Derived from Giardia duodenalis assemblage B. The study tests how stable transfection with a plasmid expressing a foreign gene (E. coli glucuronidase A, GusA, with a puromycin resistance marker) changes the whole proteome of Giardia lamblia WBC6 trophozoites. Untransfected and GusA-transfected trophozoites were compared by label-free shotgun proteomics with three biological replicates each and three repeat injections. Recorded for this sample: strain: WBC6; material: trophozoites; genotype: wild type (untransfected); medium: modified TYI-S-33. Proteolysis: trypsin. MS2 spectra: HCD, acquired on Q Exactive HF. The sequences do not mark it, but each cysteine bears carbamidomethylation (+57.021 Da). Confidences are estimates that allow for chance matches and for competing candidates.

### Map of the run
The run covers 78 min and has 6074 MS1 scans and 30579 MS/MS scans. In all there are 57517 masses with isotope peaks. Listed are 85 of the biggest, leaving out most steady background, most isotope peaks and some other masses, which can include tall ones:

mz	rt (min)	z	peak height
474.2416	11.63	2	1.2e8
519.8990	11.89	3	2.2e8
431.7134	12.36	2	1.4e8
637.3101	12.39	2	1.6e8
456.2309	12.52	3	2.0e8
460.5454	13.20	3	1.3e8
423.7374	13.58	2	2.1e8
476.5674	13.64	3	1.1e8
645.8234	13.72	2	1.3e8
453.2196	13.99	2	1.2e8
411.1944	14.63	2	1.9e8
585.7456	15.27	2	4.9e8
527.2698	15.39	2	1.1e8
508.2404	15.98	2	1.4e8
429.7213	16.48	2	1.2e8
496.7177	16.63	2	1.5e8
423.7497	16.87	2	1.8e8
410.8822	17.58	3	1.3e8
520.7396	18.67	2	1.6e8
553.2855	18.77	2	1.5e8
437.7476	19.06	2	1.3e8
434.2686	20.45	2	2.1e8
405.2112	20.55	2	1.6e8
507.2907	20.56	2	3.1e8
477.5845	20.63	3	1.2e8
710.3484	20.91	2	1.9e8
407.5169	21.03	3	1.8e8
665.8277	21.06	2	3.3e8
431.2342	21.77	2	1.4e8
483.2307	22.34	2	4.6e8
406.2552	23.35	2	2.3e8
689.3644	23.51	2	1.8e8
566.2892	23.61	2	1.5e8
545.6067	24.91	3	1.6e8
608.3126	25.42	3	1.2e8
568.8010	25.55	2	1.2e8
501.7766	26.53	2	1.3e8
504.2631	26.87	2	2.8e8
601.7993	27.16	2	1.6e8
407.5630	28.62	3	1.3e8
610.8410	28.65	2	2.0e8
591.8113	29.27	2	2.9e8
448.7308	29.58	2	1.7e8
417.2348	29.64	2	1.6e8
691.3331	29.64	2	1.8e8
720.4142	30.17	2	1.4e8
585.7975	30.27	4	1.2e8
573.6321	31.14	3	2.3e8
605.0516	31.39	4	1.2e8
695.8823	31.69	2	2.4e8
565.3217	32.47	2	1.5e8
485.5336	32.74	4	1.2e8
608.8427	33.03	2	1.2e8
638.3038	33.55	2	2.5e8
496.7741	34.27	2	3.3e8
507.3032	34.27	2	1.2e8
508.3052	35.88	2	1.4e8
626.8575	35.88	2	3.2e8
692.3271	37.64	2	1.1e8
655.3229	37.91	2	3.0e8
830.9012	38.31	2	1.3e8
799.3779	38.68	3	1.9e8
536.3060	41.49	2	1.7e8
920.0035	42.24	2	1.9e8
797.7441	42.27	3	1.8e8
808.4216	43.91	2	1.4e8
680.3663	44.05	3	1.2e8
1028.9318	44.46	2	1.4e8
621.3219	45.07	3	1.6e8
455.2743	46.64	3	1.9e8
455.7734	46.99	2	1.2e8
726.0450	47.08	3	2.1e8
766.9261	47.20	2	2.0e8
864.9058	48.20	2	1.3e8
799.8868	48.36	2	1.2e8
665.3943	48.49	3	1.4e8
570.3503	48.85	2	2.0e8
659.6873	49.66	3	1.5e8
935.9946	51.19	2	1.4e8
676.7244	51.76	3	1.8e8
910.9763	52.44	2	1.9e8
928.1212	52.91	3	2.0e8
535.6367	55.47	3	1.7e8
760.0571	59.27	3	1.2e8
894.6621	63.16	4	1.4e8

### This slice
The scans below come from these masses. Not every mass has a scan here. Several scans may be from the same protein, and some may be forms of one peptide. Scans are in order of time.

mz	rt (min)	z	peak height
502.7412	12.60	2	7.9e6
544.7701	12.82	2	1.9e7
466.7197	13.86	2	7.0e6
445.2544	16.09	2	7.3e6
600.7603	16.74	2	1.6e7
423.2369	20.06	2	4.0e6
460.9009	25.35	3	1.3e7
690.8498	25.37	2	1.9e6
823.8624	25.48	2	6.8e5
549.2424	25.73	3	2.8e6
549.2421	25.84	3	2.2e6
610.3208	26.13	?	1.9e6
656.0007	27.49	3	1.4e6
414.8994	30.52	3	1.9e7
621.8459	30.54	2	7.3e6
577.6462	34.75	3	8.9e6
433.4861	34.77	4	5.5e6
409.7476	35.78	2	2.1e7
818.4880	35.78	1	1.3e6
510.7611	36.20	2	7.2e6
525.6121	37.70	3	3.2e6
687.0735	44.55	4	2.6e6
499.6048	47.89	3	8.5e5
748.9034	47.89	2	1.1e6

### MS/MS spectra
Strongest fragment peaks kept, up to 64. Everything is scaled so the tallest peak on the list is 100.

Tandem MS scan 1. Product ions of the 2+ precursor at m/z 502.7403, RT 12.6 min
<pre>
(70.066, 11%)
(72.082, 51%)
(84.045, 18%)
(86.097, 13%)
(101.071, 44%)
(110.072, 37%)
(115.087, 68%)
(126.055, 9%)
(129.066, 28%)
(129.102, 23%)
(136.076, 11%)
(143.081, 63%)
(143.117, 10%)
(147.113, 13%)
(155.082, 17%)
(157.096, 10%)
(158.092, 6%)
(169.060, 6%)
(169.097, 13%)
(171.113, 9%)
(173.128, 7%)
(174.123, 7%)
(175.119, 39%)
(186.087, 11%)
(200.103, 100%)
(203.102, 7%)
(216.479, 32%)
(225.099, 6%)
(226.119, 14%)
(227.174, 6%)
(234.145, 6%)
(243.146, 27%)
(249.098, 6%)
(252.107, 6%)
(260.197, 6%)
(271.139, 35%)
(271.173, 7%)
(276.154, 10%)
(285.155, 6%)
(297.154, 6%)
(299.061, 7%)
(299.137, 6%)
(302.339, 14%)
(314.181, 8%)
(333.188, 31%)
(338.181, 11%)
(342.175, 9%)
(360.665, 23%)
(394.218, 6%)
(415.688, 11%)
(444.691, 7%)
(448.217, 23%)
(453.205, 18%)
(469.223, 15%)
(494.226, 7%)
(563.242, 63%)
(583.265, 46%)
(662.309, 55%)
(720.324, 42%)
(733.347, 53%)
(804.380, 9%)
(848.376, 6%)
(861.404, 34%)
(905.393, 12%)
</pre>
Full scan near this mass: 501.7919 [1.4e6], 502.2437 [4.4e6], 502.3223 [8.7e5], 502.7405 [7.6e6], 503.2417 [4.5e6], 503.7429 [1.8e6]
Fragment matches: 72.082 [imm V], 583.265 [y4], 101.071 [imm Q], 720.324 [y5], 175.119 [y1], 110.072 [imm H], 360.665 [y5(2+)], 129.102 [a2], 84.045 [imm Q-17], 453.205 [y7(2+)], 469.223 [y3], 905.393 [y7], 338.181 [y2], 136.076 [imm Y], 415.688 [b7(2+)], 157.096 [b2], 444.691 [y7-17(2+)], 494.226 [p-17(2+)], 158.092 [y1-17], 285.155 [b3], 848.376 [y6]
Proposed sequence: VGQHNMYR
How sure: firm, 99%
From: LSU ribosomal protein L18AE (QR46_4148, A0A132NPC7)

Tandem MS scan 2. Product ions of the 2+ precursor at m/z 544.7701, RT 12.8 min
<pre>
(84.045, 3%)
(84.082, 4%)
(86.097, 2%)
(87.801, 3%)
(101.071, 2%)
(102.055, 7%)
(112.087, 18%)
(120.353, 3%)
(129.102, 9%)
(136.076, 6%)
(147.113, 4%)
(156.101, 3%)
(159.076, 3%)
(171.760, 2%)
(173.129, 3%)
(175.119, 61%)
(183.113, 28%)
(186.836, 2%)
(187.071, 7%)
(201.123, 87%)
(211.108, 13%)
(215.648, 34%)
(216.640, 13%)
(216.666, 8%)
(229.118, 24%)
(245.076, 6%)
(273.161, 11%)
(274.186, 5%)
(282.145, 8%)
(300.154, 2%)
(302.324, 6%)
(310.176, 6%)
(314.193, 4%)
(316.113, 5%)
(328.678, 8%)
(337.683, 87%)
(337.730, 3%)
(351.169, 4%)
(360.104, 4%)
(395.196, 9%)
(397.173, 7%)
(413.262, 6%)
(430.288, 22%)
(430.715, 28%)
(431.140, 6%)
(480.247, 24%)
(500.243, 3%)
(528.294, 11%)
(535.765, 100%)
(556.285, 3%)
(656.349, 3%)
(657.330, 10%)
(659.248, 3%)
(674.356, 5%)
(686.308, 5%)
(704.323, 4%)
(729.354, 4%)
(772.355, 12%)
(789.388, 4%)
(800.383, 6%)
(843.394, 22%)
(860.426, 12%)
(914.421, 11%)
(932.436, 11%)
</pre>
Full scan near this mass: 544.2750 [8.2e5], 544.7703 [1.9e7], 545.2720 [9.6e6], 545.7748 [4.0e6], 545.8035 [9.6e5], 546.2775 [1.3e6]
Fragment matches: 535.765 [p-18(2+)], 201.123 [a2], 337.683 [y5(2+)], 175.119 [y1], 430.715 [y7(2+)], 229.118 [b2], 480.247 [y8(2+)], 430.288 [y3], 843.394 [y7-17], 112.087 [imm R-17], 211.108 [b2-18], 772.355 [y6-17], 860.426 [y7], 273.161 [y4(2+)], 914.421 [b8], 528.294 [y4-17], 657.330 [y5-17], 395.196 [y6(2+)], 282.145 [b3-18], 328.678 [y5-18(2+)], 102.055 [a1], 187.071 [int AD], 397.173 [b4-18], 413.262 [y3-17], 245.076 [int DE], 431.140 [int ADED], 674.356 [y5], 316.113 [int ADE], 314.193 [y2-17], 789.388 [y6], 360.104 [int DED], 84.045 [imm E-18], 659.248 [b6], 500.243 [int EDVR], 159.076 [int AD-28], 656.349 [y5-18], 300.154 [b3]
Proposed sequence: EVADEDVRR
How sure: firm, 99%
From: LSU ribosomal protein L18AE (QR46_4148, A0A132NPC7)

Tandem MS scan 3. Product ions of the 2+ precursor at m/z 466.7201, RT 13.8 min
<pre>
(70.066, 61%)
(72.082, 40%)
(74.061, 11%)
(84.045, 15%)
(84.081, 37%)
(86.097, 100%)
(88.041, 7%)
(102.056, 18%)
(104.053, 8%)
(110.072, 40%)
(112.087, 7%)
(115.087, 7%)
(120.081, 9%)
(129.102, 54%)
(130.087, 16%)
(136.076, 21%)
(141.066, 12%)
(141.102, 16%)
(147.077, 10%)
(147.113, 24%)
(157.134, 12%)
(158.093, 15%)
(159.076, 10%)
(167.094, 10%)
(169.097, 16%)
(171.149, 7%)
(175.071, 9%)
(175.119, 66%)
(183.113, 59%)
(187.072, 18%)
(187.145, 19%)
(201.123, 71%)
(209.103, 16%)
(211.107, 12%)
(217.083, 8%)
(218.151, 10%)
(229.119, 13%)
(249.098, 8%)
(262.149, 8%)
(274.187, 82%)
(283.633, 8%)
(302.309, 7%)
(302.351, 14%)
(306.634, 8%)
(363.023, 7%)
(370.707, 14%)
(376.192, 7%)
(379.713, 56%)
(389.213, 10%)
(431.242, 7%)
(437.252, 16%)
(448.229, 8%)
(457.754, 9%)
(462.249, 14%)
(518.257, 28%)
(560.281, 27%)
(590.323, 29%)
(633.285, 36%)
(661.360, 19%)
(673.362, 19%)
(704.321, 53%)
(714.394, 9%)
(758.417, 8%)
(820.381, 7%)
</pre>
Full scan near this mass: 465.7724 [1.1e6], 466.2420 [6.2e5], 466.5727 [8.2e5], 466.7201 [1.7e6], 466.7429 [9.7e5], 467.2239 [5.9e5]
Relative to scan 2, the neutral mass is about 156.10 Da lighter. Recurring here: that scan's b2 and y1. Moved by the same mass: scan 2's y3 to 274.187 (y2 here), y5 to 518.257 (y4 here), y6 to 633.285 (y5 here), y7 to 704.321 (y6 here).
Fragment matches: 274.187 [y2], 201.123 [a2], 175.119 [y1], 704.321 [y6], 72.082 [imm V], 633.285 [y5], 518.257 [y4], 102.056 [a1], 84.045 [imm E-18], 158.093 [y1-17], 229.119 [b2], 211.107 [b2-18], 389.213 [y3], 88.041 [imm D], 112.087 [imm R-17]
Proposed sequence: EVADEDVR
How sure: firm, 99%
From: LSU ribosomal protein L18AE (QR46_4148, A0A132NPC7)

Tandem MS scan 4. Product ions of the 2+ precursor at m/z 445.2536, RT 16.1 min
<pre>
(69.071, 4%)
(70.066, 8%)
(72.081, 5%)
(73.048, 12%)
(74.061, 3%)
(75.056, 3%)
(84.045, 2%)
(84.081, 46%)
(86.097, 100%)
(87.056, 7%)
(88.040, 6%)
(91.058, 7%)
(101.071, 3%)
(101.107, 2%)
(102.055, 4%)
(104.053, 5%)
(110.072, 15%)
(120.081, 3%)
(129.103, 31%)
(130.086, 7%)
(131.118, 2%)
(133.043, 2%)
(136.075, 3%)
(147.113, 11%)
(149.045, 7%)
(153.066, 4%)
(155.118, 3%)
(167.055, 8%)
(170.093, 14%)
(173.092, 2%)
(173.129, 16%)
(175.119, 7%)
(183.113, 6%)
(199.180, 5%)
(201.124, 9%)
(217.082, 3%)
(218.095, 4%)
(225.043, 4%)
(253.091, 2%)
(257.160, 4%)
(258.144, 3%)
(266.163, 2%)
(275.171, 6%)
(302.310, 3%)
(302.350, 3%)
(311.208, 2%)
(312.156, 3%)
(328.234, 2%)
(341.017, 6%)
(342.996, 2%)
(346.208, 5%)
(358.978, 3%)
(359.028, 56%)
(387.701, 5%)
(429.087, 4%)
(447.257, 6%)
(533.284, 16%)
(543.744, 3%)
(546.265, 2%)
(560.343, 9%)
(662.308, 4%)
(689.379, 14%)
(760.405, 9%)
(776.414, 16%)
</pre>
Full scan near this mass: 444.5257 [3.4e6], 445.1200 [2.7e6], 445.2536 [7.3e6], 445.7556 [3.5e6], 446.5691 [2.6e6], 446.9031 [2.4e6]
Fragment matches: 86.097 [imm L/I], 84.081 [imm K-17], 129.103 [y1-18], 776.414 [y7], 173.129 [a2], 689.379 [y6], 147.113 [y1], 560.343 [y5], 201.124 [b2], 130.086 [y1-17], 447.257 [y4], 275.171 [y2], 183.113 [b2-18], 346.208 [y3], 102.055 [imm E], 257.160 [y2-18], 101.071 [imm Q], 258.144 [y2-17], 74.061 [imm T], 312.156 [b3-18], 101.107 [imm K], 84.045 [imm E-18]
Proposed sequence: ISELTAQK
How sure: firm, 99%

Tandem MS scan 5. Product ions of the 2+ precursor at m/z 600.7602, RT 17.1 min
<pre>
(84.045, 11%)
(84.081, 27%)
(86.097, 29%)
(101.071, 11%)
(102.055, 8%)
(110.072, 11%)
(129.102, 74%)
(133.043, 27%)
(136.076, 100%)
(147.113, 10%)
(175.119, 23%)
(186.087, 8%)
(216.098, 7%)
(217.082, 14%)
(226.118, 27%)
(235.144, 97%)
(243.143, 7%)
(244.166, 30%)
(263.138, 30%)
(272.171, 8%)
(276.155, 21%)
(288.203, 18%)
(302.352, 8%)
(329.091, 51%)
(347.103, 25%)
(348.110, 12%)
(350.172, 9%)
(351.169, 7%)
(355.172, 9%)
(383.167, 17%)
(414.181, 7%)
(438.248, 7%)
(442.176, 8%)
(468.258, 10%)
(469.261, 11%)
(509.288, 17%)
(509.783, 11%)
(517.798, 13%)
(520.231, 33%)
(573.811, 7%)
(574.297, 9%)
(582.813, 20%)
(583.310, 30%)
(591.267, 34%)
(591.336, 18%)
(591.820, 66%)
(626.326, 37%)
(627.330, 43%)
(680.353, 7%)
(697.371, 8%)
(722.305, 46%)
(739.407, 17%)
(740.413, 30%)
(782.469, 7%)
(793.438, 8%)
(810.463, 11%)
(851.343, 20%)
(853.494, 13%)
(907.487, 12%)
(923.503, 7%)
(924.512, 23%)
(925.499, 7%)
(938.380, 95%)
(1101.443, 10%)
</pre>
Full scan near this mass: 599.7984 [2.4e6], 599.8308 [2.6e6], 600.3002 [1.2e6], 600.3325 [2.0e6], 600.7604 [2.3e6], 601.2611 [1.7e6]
Fragment matches: 136.076 [imm Y], 235.144 [a2], 938.380 [y8], 722.305 [y6], 591.267 [y5], 520.231 [y4], 263.138 [b2], 133.043 [imm C(cam)], 175.119 [y1], 851.343 [y7], 101.071 [imm Q], 84.045 [imm E-18], 1101.443 [y9], 350.172 [b3], 102.055 [imm E]
Proposed sequence: VYSEMAGQCR
How sure: firm, 99%
From: LSU ribosomal protein L18AE (QR46_4148, A0A132NPC7)
Apparently also in the isolation window: EGCLISTGHPK/2 at m/z 599.80, with 147.113 [y1], 244.166 [y2], 347.103 [b3], 438.248 [y4], 626.326 [y6], 739.407 [y7]

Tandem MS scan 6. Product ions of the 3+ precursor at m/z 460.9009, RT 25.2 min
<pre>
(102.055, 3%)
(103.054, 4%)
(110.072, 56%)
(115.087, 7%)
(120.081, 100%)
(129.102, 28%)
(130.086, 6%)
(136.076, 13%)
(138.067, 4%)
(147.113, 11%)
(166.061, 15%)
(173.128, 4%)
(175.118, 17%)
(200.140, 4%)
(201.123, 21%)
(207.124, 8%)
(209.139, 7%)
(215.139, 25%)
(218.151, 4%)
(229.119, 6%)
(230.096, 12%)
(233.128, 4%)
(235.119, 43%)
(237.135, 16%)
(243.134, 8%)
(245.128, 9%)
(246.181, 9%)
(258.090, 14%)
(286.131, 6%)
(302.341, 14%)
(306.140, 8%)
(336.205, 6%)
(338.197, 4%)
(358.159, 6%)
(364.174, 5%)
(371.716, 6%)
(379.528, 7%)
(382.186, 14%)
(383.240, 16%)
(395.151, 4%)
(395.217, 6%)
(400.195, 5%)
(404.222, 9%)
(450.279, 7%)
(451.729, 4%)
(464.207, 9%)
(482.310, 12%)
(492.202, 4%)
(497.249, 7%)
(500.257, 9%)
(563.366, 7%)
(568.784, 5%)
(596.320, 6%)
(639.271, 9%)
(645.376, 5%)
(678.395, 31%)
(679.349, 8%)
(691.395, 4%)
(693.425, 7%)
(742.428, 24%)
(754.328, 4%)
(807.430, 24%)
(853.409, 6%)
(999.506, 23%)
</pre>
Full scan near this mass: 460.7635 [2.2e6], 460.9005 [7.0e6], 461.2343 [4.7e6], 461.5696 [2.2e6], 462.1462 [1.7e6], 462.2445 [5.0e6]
Fragment matches: 120.081 [imm F], 110.072 [imm H], 235.119 [int PH], 129.102 [y1-18], 742.428 [y6], 999.506 [y8], 383.240 [y3], 237.135 [int VH], 258.090 [int PC], 382.186 [b3], 136.076 [imm Y], 230.096 [int PC-28], 482.310 [y4], 147.113 [y1], 639.271 [b5], 246.181 [y2], 500.257 [y8(2+)], 245.128 [b2], 207.124 [int PH-28], 209.139 [int VH-28], 497.249 [int PYVH], 379.528 [y9(3+)], 130.086 [y1-17], 596.320 [int PYVHV], 371.716 [y6(2+)], 336.205 [int VHV], 364.174 [b3-18], 645.376 [y5], 568.784 [y9(2+)], 400.195 [int YVH], 395.151 [int HPC], 492.202 [int PHPC], 451.729 [y7(2+)]
Proposed sequence: FPHPCPYVHVK
How sure: firm, 99%
From: LSU ribosomal protein L18AE (QR46_4148, A0A132NPC7)

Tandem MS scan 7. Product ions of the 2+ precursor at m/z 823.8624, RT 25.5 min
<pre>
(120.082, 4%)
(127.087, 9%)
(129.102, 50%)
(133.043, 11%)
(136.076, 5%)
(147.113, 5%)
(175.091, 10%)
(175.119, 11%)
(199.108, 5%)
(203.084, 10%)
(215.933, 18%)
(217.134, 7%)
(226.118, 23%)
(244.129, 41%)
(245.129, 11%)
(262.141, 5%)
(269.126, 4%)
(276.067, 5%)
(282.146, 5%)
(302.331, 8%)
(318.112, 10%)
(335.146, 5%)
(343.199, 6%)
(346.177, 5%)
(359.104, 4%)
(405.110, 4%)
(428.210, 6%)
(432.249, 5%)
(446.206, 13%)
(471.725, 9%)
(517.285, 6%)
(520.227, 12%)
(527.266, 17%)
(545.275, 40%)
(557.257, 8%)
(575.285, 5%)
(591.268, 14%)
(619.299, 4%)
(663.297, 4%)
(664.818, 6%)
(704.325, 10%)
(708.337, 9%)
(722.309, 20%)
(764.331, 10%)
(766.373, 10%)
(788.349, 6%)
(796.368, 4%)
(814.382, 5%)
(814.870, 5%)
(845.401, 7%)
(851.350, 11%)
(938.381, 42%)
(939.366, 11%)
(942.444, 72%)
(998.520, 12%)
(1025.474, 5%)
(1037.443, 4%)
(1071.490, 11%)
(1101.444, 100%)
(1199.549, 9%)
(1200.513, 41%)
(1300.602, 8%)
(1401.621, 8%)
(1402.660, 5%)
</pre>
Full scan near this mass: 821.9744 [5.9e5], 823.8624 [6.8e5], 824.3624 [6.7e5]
Fragment matches: 1101.444 [y9], 938.381 [y8], 1200.513 [y10], 244.129 [int DK], 545.275 [b5], 722.309 [y6], 527.266 [b5-18], 591.268 [y5], 446.206 [b4], 520.227 [y4], 133.043 [imm C(cam)], 851.350 [y7], 175.119 [y1], 203.084 [b2], 318.112 [b3], 175.091 [a2], 708.337 [b6], 343.199 [int DKV], 136.076 [imm Y], 335.146 [y2], 1037.443 [b9-18]
Proposed sequence: AMDKVYSEMAGQCR as its M+1 isotope
How sure: firm, 99%
From: LSU ribosomal protein L18AE (QR46_4148, A0A132NPC7)

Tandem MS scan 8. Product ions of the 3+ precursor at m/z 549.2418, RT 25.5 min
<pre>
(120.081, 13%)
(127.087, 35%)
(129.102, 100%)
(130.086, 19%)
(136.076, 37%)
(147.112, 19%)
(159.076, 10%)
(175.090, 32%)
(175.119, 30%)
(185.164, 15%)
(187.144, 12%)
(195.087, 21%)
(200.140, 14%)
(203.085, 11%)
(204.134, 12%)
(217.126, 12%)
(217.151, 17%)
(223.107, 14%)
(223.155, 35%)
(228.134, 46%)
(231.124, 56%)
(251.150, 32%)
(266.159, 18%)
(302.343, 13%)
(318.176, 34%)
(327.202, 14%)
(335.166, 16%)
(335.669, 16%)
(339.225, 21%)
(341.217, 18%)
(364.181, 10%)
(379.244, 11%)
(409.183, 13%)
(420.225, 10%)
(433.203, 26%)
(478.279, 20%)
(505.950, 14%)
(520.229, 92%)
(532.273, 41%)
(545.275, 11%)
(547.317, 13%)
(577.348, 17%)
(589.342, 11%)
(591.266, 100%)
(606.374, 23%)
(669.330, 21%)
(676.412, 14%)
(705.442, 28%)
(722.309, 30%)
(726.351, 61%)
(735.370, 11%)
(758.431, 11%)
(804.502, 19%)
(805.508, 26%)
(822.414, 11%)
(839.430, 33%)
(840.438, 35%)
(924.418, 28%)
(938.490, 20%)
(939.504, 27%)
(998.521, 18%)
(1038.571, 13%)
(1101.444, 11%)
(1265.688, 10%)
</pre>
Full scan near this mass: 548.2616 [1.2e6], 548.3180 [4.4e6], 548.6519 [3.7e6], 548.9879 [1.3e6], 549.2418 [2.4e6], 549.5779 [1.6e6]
Compared with scan 5, this peptide measures about 445.20 Da heavier. The peaks in common include scan 5's y1, y4, y5, y6 and y9.
Fragment matches: 591.266 [y5], 520.229 [y4], 136.076 [imm Y], 175.090 [a2], 175.119 [y1], 722.309 [y6], 924.418 [b8], 203.085 [b2], 545.275 [b5], 1101.444 [y9]
Proposed sequence: AMDKVYSEMAGQCR
How sure: good, 90%
From: LSU ribosomal protein L18AE (QR46_4148, A0A132NPC7)

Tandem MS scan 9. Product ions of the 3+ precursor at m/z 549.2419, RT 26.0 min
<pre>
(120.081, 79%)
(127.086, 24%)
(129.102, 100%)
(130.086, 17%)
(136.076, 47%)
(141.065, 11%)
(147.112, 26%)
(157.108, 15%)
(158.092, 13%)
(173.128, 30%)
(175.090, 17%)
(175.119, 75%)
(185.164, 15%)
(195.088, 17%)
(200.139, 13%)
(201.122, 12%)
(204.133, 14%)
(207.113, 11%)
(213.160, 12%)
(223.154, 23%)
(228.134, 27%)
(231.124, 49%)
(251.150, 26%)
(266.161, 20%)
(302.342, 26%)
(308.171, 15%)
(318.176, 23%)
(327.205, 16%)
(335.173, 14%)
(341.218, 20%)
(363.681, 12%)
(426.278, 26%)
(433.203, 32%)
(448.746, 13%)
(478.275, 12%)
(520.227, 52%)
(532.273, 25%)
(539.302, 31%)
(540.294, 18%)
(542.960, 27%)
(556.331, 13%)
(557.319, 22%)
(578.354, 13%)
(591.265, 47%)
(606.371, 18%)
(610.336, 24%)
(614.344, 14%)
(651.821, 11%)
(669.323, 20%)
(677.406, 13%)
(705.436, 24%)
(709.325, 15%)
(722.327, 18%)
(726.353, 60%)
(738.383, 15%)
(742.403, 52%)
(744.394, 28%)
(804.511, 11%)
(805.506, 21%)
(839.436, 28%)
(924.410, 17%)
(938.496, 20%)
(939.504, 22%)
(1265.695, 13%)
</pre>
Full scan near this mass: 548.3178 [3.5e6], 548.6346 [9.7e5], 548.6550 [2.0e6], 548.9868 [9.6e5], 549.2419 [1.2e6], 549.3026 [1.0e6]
The same precursor as scan 8 and at about the same time. The peaks in common include scan 8's b8, y1, y4 and y5.
Fragment matches: 175.119 [y1], 520.227 [y4], 136.076 [imm Y], 591.265 [y5], 722.327 [y12(2+)], 924.410 [b8], 175.090 [a2], 157.108 [y1-18], 158.092 [y1-17]
Proposed sequence: AMDKVYSEMAGQCR
How sure: good, 90%
From: LSU ribosomal protein L18AE (QR46_4148, A0A132NPC7)

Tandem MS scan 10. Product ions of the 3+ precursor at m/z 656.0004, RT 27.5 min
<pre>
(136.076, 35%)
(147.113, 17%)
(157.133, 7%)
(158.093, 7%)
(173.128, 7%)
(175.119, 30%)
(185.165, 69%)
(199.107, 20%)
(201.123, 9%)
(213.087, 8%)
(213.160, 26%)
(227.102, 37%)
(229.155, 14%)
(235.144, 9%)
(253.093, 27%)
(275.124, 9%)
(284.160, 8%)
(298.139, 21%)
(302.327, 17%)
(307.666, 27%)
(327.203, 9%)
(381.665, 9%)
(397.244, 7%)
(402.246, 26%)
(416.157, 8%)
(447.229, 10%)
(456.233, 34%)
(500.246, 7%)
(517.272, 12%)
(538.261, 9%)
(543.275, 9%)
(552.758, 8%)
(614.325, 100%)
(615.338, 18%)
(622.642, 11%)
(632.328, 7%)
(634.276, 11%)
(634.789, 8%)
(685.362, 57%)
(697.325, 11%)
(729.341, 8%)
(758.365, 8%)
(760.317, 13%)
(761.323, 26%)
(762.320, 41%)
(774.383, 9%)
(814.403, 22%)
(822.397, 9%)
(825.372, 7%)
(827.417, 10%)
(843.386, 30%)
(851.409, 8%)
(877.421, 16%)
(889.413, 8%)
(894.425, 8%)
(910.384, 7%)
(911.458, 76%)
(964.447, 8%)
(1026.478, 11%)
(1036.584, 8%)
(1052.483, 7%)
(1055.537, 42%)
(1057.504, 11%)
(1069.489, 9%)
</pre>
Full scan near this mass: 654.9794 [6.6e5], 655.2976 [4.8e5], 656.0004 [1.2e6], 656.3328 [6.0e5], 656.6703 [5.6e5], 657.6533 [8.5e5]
Fragment matches: 614.325 [y5], 911.458 [y8], 185.165 [a2], 685.362 [y6], 1055.537 [b10], 227.102 [int PE], 456.233 [y8(2+)], 175.119 [y1], 307.666 [y5(2+)], 213.160 [b2], 402.246 [y3], 814.403 [y7], 298.139 [int PEA], 199.107 [int PE-28], 877.421 [y16(2+)], 517.272 [y4], 1026.478 [y9], 447.229 [y8-18(2+)], 327.203 [b3], 213.087 [int DP], 894.425 [y8-17], 500.246 [y4-17], 158.093 [y1-17]
Proposed sequence: IVNADKADLDPEAPDVQR
How sure: firm, 99%

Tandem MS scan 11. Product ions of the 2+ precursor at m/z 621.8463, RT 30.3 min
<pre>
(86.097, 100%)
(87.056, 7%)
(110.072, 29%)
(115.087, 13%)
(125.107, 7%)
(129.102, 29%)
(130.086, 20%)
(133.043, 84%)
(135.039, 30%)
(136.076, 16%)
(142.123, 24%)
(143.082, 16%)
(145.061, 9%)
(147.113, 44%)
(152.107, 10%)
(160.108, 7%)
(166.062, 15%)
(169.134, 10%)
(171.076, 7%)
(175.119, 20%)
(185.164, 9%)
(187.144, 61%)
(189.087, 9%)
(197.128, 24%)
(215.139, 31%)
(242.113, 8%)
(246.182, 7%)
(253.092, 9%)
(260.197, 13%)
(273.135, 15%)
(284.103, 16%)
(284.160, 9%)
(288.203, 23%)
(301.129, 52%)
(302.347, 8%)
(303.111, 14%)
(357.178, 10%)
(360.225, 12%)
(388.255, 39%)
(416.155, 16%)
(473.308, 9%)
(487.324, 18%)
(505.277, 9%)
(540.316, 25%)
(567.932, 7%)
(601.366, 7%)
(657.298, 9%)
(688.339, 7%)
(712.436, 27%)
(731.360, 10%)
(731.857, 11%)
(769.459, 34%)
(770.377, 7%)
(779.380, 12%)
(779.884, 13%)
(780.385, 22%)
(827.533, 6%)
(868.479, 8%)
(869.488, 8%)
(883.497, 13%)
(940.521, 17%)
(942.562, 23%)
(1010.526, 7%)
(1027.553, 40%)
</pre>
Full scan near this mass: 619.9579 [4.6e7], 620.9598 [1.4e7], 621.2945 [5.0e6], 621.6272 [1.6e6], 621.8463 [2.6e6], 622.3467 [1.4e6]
Fragment matches: 86.097 [imm L/I], 301.129 [b2], 147.113 [y1], 129.102 [y1-18], 110.072 [imm H], 540.316 [y9(2+)], 942.562 [y8], 130.086 [y1-17], 416.155 [b3], 136.076 [imm Y], 273.135 [a2], 360.225 [y3], 357.178 [int DIQ], 657.298 [b5], 473.308 [y4], 87.056 [imm N], 246.182 [y2], 770.377 [b6], 827.533 [y7]
Proposed sequence: YHDIQIINVK
How sure: firm, 99%
From: LSU ribosomal protein L18AE (QR46_4148, A0A132NPC7)

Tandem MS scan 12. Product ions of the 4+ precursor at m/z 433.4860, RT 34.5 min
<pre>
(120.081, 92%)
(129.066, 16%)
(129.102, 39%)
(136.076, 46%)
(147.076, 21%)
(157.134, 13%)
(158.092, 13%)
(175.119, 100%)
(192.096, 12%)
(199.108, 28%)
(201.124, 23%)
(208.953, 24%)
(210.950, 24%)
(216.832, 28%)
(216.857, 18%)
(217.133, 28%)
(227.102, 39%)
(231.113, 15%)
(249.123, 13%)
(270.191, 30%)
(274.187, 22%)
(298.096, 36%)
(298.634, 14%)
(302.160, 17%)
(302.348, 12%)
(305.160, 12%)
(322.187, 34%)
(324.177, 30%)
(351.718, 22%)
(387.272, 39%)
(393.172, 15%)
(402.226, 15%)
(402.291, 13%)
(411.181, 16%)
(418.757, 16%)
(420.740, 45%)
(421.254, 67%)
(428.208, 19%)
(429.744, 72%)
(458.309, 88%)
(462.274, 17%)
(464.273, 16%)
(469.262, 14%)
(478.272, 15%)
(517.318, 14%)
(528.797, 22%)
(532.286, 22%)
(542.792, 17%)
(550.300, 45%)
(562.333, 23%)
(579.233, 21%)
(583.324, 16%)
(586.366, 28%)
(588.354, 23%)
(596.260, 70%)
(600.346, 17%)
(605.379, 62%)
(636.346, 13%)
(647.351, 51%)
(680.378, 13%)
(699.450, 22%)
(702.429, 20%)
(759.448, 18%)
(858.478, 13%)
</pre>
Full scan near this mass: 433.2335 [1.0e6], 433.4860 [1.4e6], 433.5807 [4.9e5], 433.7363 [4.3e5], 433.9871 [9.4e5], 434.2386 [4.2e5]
Fragment matches: 175.119 [y1], 120.081 [imm F], 429.744 [b7(2+)], 421.254 [y3], 647.351 [y5], 550.300 [y4], 420.740 [b7-18(2+)], 322.187 [y2], 324.177 [y5(2+)], 270.191 [b2], 532.286 [y4-18], 542.792 [b9(2+)], 583.324 [b5], 478.272 [b8(2+)], 469.262 [b8-18(2+)], 158.092 [y1-17], 858.478 [b7], 305.160 [y2-17]
Proposed sequence: RLPSEKFPEPEVFR
How sure: firm, 99%
From: LSU ribosomal protein L18AE (QR46_4148, A0A132NPC7)

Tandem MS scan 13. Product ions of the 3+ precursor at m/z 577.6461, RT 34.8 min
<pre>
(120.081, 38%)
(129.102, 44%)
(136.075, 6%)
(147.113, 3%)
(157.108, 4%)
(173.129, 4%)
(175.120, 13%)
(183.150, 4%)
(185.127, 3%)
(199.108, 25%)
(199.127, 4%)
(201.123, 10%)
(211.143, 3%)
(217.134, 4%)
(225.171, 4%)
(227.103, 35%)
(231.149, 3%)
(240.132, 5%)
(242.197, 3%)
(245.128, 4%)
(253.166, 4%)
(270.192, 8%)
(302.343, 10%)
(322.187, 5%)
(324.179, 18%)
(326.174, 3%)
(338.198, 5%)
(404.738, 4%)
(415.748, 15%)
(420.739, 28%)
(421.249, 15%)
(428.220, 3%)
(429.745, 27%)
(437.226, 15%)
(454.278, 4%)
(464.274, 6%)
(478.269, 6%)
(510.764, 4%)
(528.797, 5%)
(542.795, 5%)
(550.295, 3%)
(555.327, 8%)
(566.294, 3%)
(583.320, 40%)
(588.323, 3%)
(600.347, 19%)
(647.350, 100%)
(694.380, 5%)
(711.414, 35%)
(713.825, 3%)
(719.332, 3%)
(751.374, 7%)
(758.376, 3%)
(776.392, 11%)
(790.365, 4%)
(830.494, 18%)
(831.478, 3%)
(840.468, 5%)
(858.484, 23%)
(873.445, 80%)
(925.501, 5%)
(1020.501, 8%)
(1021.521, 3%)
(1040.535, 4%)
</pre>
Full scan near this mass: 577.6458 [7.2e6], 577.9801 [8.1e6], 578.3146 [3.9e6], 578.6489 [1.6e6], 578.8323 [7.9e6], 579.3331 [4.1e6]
The same neutral mass as scan 12, in a different charge state and at about the same time. Recurring here: scan 12's b7(2+), b8(2+), b9(2+), y1, y2, y4, y5 and y5(2+).
Fragment matches: 647.350 [y5], 873.445 [y7], 583.320 [b5], 120.081 [imm F], 711.414 [b6], 227.103 [int PE], 420.739 [b7-18(2+)], 429.745 [b7(2+)], 199.108 [int PE-28], 858.484 [b7], 324.179 [y5(2+)], 437.226 [y7(2+)], 175.120 [y1], 776.392 [y6], 270.192 [b2], 555.327 [a5], 478.269 [b8(2+)], 542.795 [b9(2+)], 694.380 [b6-17], 322.187 [y2], 840.468 [b7-18], 510.764 [y8(2+)], 157.108 [y1-18], 253.166 [b2-17], 183.150 [int LP-28], 217.134 [int FP-28], 454.278 [b4], 245.128 [int FP], 758.376 [y6-18], 211.143 [int LP], 242.197 [a2], 550.295 [y4], 428.220 [y7-18(2+)], 326.174 [int PEV], 566.294 [b5-17]
Proposed sequence: RLPSEKFPEPEVFR
How sure: firm, 99%
From: LSU ribosomal protein L18AE (QR46_4148, A0A132NPC7)

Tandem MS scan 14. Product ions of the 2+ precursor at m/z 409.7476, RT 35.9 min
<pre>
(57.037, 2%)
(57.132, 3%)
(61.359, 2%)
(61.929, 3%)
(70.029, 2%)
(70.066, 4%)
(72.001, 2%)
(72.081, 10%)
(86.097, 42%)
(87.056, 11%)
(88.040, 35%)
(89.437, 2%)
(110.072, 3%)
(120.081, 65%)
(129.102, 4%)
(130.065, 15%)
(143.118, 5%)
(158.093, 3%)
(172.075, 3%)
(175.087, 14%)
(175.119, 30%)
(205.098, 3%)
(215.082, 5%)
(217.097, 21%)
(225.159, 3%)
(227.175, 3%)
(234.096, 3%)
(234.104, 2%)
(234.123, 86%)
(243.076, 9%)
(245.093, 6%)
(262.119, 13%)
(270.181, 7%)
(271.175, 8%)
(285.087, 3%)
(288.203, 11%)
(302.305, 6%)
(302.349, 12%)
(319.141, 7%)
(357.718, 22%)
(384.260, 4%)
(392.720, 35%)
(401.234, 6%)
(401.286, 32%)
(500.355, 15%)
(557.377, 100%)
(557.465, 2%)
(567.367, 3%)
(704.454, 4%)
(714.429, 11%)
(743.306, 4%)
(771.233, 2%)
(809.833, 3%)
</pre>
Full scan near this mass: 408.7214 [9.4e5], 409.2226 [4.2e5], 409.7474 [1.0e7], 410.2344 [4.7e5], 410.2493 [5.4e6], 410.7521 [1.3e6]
Fragment matches: 557.377 [y5], 234.123 [a2], 120.081 [imm F], 86.097 [imm L/I], 401.286 [y3], 175.119 [y1], 500.355 [y4], 262.119 [b2], 288.203 [y2], 87.056 [a1], 72.081 [imm V], 271.175 [y2-17], 319.141 [b3], 270.181 [int GVL], 245.093 [b2-17], 401.234 [p-17(2+)], 384.260 [y3-17], 227.175 [int LL], 205.098 [int FG], 158.093 [y1-17]
Proposed sequence: NFGVLLR
How sure: firm, 99%
From: LSU ribosomal protein L18AE (QR46_4148, A0A132NPC7)

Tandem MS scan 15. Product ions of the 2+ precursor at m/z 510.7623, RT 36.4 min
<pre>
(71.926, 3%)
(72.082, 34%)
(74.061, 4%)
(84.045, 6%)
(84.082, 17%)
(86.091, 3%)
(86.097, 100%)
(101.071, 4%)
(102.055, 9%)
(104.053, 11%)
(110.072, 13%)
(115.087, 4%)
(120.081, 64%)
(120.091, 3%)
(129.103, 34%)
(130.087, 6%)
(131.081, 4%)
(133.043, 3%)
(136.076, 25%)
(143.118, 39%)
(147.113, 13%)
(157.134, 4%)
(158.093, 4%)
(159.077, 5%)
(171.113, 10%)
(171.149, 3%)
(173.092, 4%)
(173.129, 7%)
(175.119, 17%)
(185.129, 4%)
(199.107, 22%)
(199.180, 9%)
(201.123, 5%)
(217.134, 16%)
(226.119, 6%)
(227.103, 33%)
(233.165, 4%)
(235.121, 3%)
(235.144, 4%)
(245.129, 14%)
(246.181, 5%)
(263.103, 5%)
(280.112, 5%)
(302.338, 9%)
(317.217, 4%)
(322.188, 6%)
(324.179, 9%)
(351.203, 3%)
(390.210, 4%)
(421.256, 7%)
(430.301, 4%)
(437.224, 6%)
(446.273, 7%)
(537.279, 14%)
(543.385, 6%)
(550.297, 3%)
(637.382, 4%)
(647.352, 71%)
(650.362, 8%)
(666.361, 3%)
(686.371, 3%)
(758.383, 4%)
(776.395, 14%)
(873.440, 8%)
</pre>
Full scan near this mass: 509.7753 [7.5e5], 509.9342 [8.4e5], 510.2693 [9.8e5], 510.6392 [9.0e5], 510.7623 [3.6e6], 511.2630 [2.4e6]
Against scan 12, the neutral mass is about 710.40 Da lighter. Shared peaks include scan 12's y1, y2, y3, y4, y5 and y5(2+).
Fragment matches: 647.352 [y5], 120.081 [imm F], 72.082 [imm V], 175.119 [y1], 217.134 [a2], 245.129 [b2], 776.395 [y6], 102.055 [imm E], 324.179 [y5(2+)], 873.440 [y7], 421.256 [y3], 322.188 [y2], 84.045 [imm E-18], 437.224 [y7(2+)], 758.383 [y6-18], 158.093 [y1-17], 550.297 [y4]
Proposed sequence: FPEPEVFR
How sure: firm, 99%
From: LSU ribosomal protein L18AE (QR46_4148, A0A132NPC7)

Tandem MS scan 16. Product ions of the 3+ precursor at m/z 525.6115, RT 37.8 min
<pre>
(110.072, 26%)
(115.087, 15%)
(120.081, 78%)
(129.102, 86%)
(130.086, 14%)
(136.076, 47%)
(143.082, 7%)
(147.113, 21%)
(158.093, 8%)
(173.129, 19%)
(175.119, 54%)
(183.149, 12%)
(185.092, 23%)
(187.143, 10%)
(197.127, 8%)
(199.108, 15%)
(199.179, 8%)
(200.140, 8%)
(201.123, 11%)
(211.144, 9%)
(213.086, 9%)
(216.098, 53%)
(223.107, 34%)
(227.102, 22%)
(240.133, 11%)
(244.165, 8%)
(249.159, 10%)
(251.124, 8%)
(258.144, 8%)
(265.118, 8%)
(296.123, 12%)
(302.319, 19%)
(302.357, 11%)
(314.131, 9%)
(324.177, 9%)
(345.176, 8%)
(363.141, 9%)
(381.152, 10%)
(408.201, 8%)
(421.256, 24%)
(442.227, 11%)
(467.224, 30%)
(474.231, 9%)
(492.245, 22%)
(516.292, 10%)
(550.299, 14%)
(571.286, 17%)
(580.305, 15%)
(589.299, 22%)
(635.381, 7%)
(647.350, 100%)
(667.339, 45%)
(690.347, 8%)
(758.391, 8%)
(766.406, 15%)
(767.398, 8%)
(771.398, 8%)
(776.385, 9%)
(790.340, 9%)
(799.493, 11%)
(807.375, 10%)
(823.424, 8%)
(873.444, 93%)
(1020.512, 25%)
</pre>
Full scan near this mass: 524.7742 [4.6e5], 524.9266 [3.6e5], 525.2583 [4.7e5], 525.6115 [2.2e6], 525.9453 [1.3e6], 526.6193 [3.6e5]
Against scan 12, the neutral mass is about 156.10 Da lighter. Shared peaks include scan 12's y1, y3, y4, y5 and y5(2+).
Fragment matches: 647.350 [y5], 873.444 [y7], 120.081 [imm F], 175.119 [y1], 1020.512 [y8], 421.256 [y3], 492.245 [int SEKF], 589.299 [int PSEKF], 550.299 [y4], 183.149 [a2], 296.123 [int PSE-18], 442.227 [int PSEK], 211.144 [b2], 324.177 [y5(2+)], 314.131 [int PSE], 776.385 [y6], 158.093 [y1-17], 758.391 [y6-18], 345.176 [int SEK]
Proposed sequence: LPSEKFPEPEVFR
How sure: firm, 99%
From: LSU ribosomal protein L18AE (QR46_4148, A0A132NPC7)

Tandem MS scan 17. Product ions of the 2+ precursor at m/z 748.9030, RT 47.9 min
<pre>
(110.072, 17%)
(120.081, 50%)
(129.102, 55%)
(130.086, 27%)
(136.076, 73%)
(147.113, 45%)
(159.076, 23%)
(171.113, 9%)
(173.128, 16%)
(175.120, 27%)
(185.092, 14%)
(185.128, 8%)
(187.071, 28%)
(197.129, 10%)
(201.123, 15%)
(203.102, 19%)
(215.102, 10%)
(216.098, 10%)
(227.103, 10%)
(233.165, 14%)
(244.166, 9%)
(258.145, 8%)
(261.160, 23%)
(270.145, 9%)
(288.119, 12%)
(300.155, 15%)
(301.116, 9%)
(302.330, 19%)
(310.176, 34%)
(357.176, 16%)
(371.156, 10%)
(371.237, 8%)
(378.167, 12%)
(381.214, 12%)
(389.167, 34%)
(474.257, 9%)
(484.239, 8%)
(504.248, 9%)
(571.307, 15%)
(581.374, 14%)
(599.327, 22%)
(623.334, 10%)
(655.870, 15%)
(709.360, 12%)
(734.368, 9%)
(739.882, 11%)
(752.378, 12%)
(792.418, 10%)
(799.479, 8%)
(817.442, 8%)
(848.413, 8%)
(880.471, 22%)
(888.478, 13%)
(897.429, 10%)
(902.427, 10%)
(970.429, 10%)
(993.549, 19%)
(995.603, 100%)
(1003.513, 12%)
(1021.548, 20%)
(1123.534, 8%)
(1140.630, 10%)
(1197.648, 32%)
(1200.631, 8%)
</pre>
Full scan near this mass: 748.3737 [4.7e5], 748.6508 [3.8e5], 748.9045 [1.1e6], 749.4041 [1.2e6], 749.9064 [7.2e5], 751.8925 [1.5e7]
Fragment matches: 136.076 [imm Y], 129.102 [y1-18], 120.081 [imm F], 147.113 [y1], 310.176 [y2], 1197.648 [y10], 187.071 [b2], 130.086 [y1-17], 261.160 [int FL], 159.076 [a2], 599.327 [y10(2+)], 880.471 [y7], 993.549 [y8], 357.176 [b4], 300.155 [b3], 655.870 [y11(2+)], 233.165 [int FL-28], 752.378 [y6], 381.214 [y3], 1003.513 [b9], 623.334 [y5], 1140.630 [y9], 734.368 [y6-18], 171.113 [int IG], 504.248 [b5], 185.128 [int AI], 258.145 [int KE]
Proposed sequence: DAIGFLKEELAYK
How sure: firm, 99%

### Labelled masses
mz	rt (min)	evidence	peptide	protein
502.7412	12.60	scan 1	VGQHNMYR	LSU ribosomal protein L18AE (A0A132NPC7)
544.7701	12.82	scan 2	EVADEDVRR	LSU ribosomal protein L18AE (A0A132NPC7)
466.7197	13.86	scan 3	EVADEDVR	LSU ribosomal protein L18AE (A0A132NPC7)
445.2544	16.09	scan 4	ISELTAQK	-
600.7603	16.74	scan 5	VYSEMAGQCR	LSU ribosomal protein L18AE (A0A132NPC7)
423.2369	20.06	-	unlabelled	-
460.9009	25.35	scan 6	FPHPCPYVHVK	LSU ribosomal protein L18AE (A0A132NPC7)
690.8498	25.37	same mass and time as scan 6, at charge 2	FPHPCPYVHVK	LSU ribosomal protein L18AE (A0A132NPC7)
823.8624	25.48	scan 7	AMDKVYSEMAGQCR as its M+1 isotope	LSU ribosomal protein L18AE (A0A132NPC7)
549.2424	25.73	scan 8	AMDKVYSEMAGQCR	LSU ribosomal protein L18AE (A0A132NPC7)
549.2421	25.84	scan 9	AMDKVYSEMAGQCR	LSU ribosomal protein L18AE (A0A132NPC7)
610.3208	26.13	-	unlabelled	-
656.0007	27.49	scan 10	IVNADKADLDPEAPDVQR	-
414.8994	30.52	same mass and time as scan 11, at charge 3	YHDIQIINVK	LSU ribosomal protein L18AE (A0A132NPC7)
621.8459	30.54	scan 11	YHDIQIINVK	LSU ribosomal protein L18AE (A0A132NPC7)
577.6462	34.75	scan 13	RLPSEKFPEPEVFR	LSU ribosomal protein L18AE (A0A132NPC7)
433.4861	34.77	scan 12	RLPSEKFPEPEVFR	LSU ribosomal protein L18AE (A0A132NPC7)
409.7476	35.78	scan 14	NFGVLLR	LSU ribosomal protein L18AE (A0A132NPC7)
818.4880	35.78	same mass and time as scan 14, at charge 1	NFGVLLR	LSU ribosomal protein L18AE (A0A132NPC7)
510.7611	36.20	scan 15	FPEPEVFR	LSU ribosomal protein L18AE (A0A132NPC7)
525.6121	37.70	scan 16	LPSEKFPEPEVFR	LSU ribosomal protein L18AE (A0A132NPC7)
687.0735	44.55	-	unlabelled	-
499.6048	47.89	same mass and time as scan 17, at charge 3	DAIGFLKEELAYK	-
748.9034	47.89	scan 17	DAIGFLKEELAYK	-

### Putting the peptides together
- Scans 1, 2, 3, 5, 6, 7, 8, 9, 11, 12, 13, 14, 15 and 16: 11 peptides of LSU ribosomal protein L18AE (QR46_4148, A0A132NPC7). These scans cover residues 43-56, 103-109, 114-121, 131-144, 147-165 and 178-188 of its 205 residues.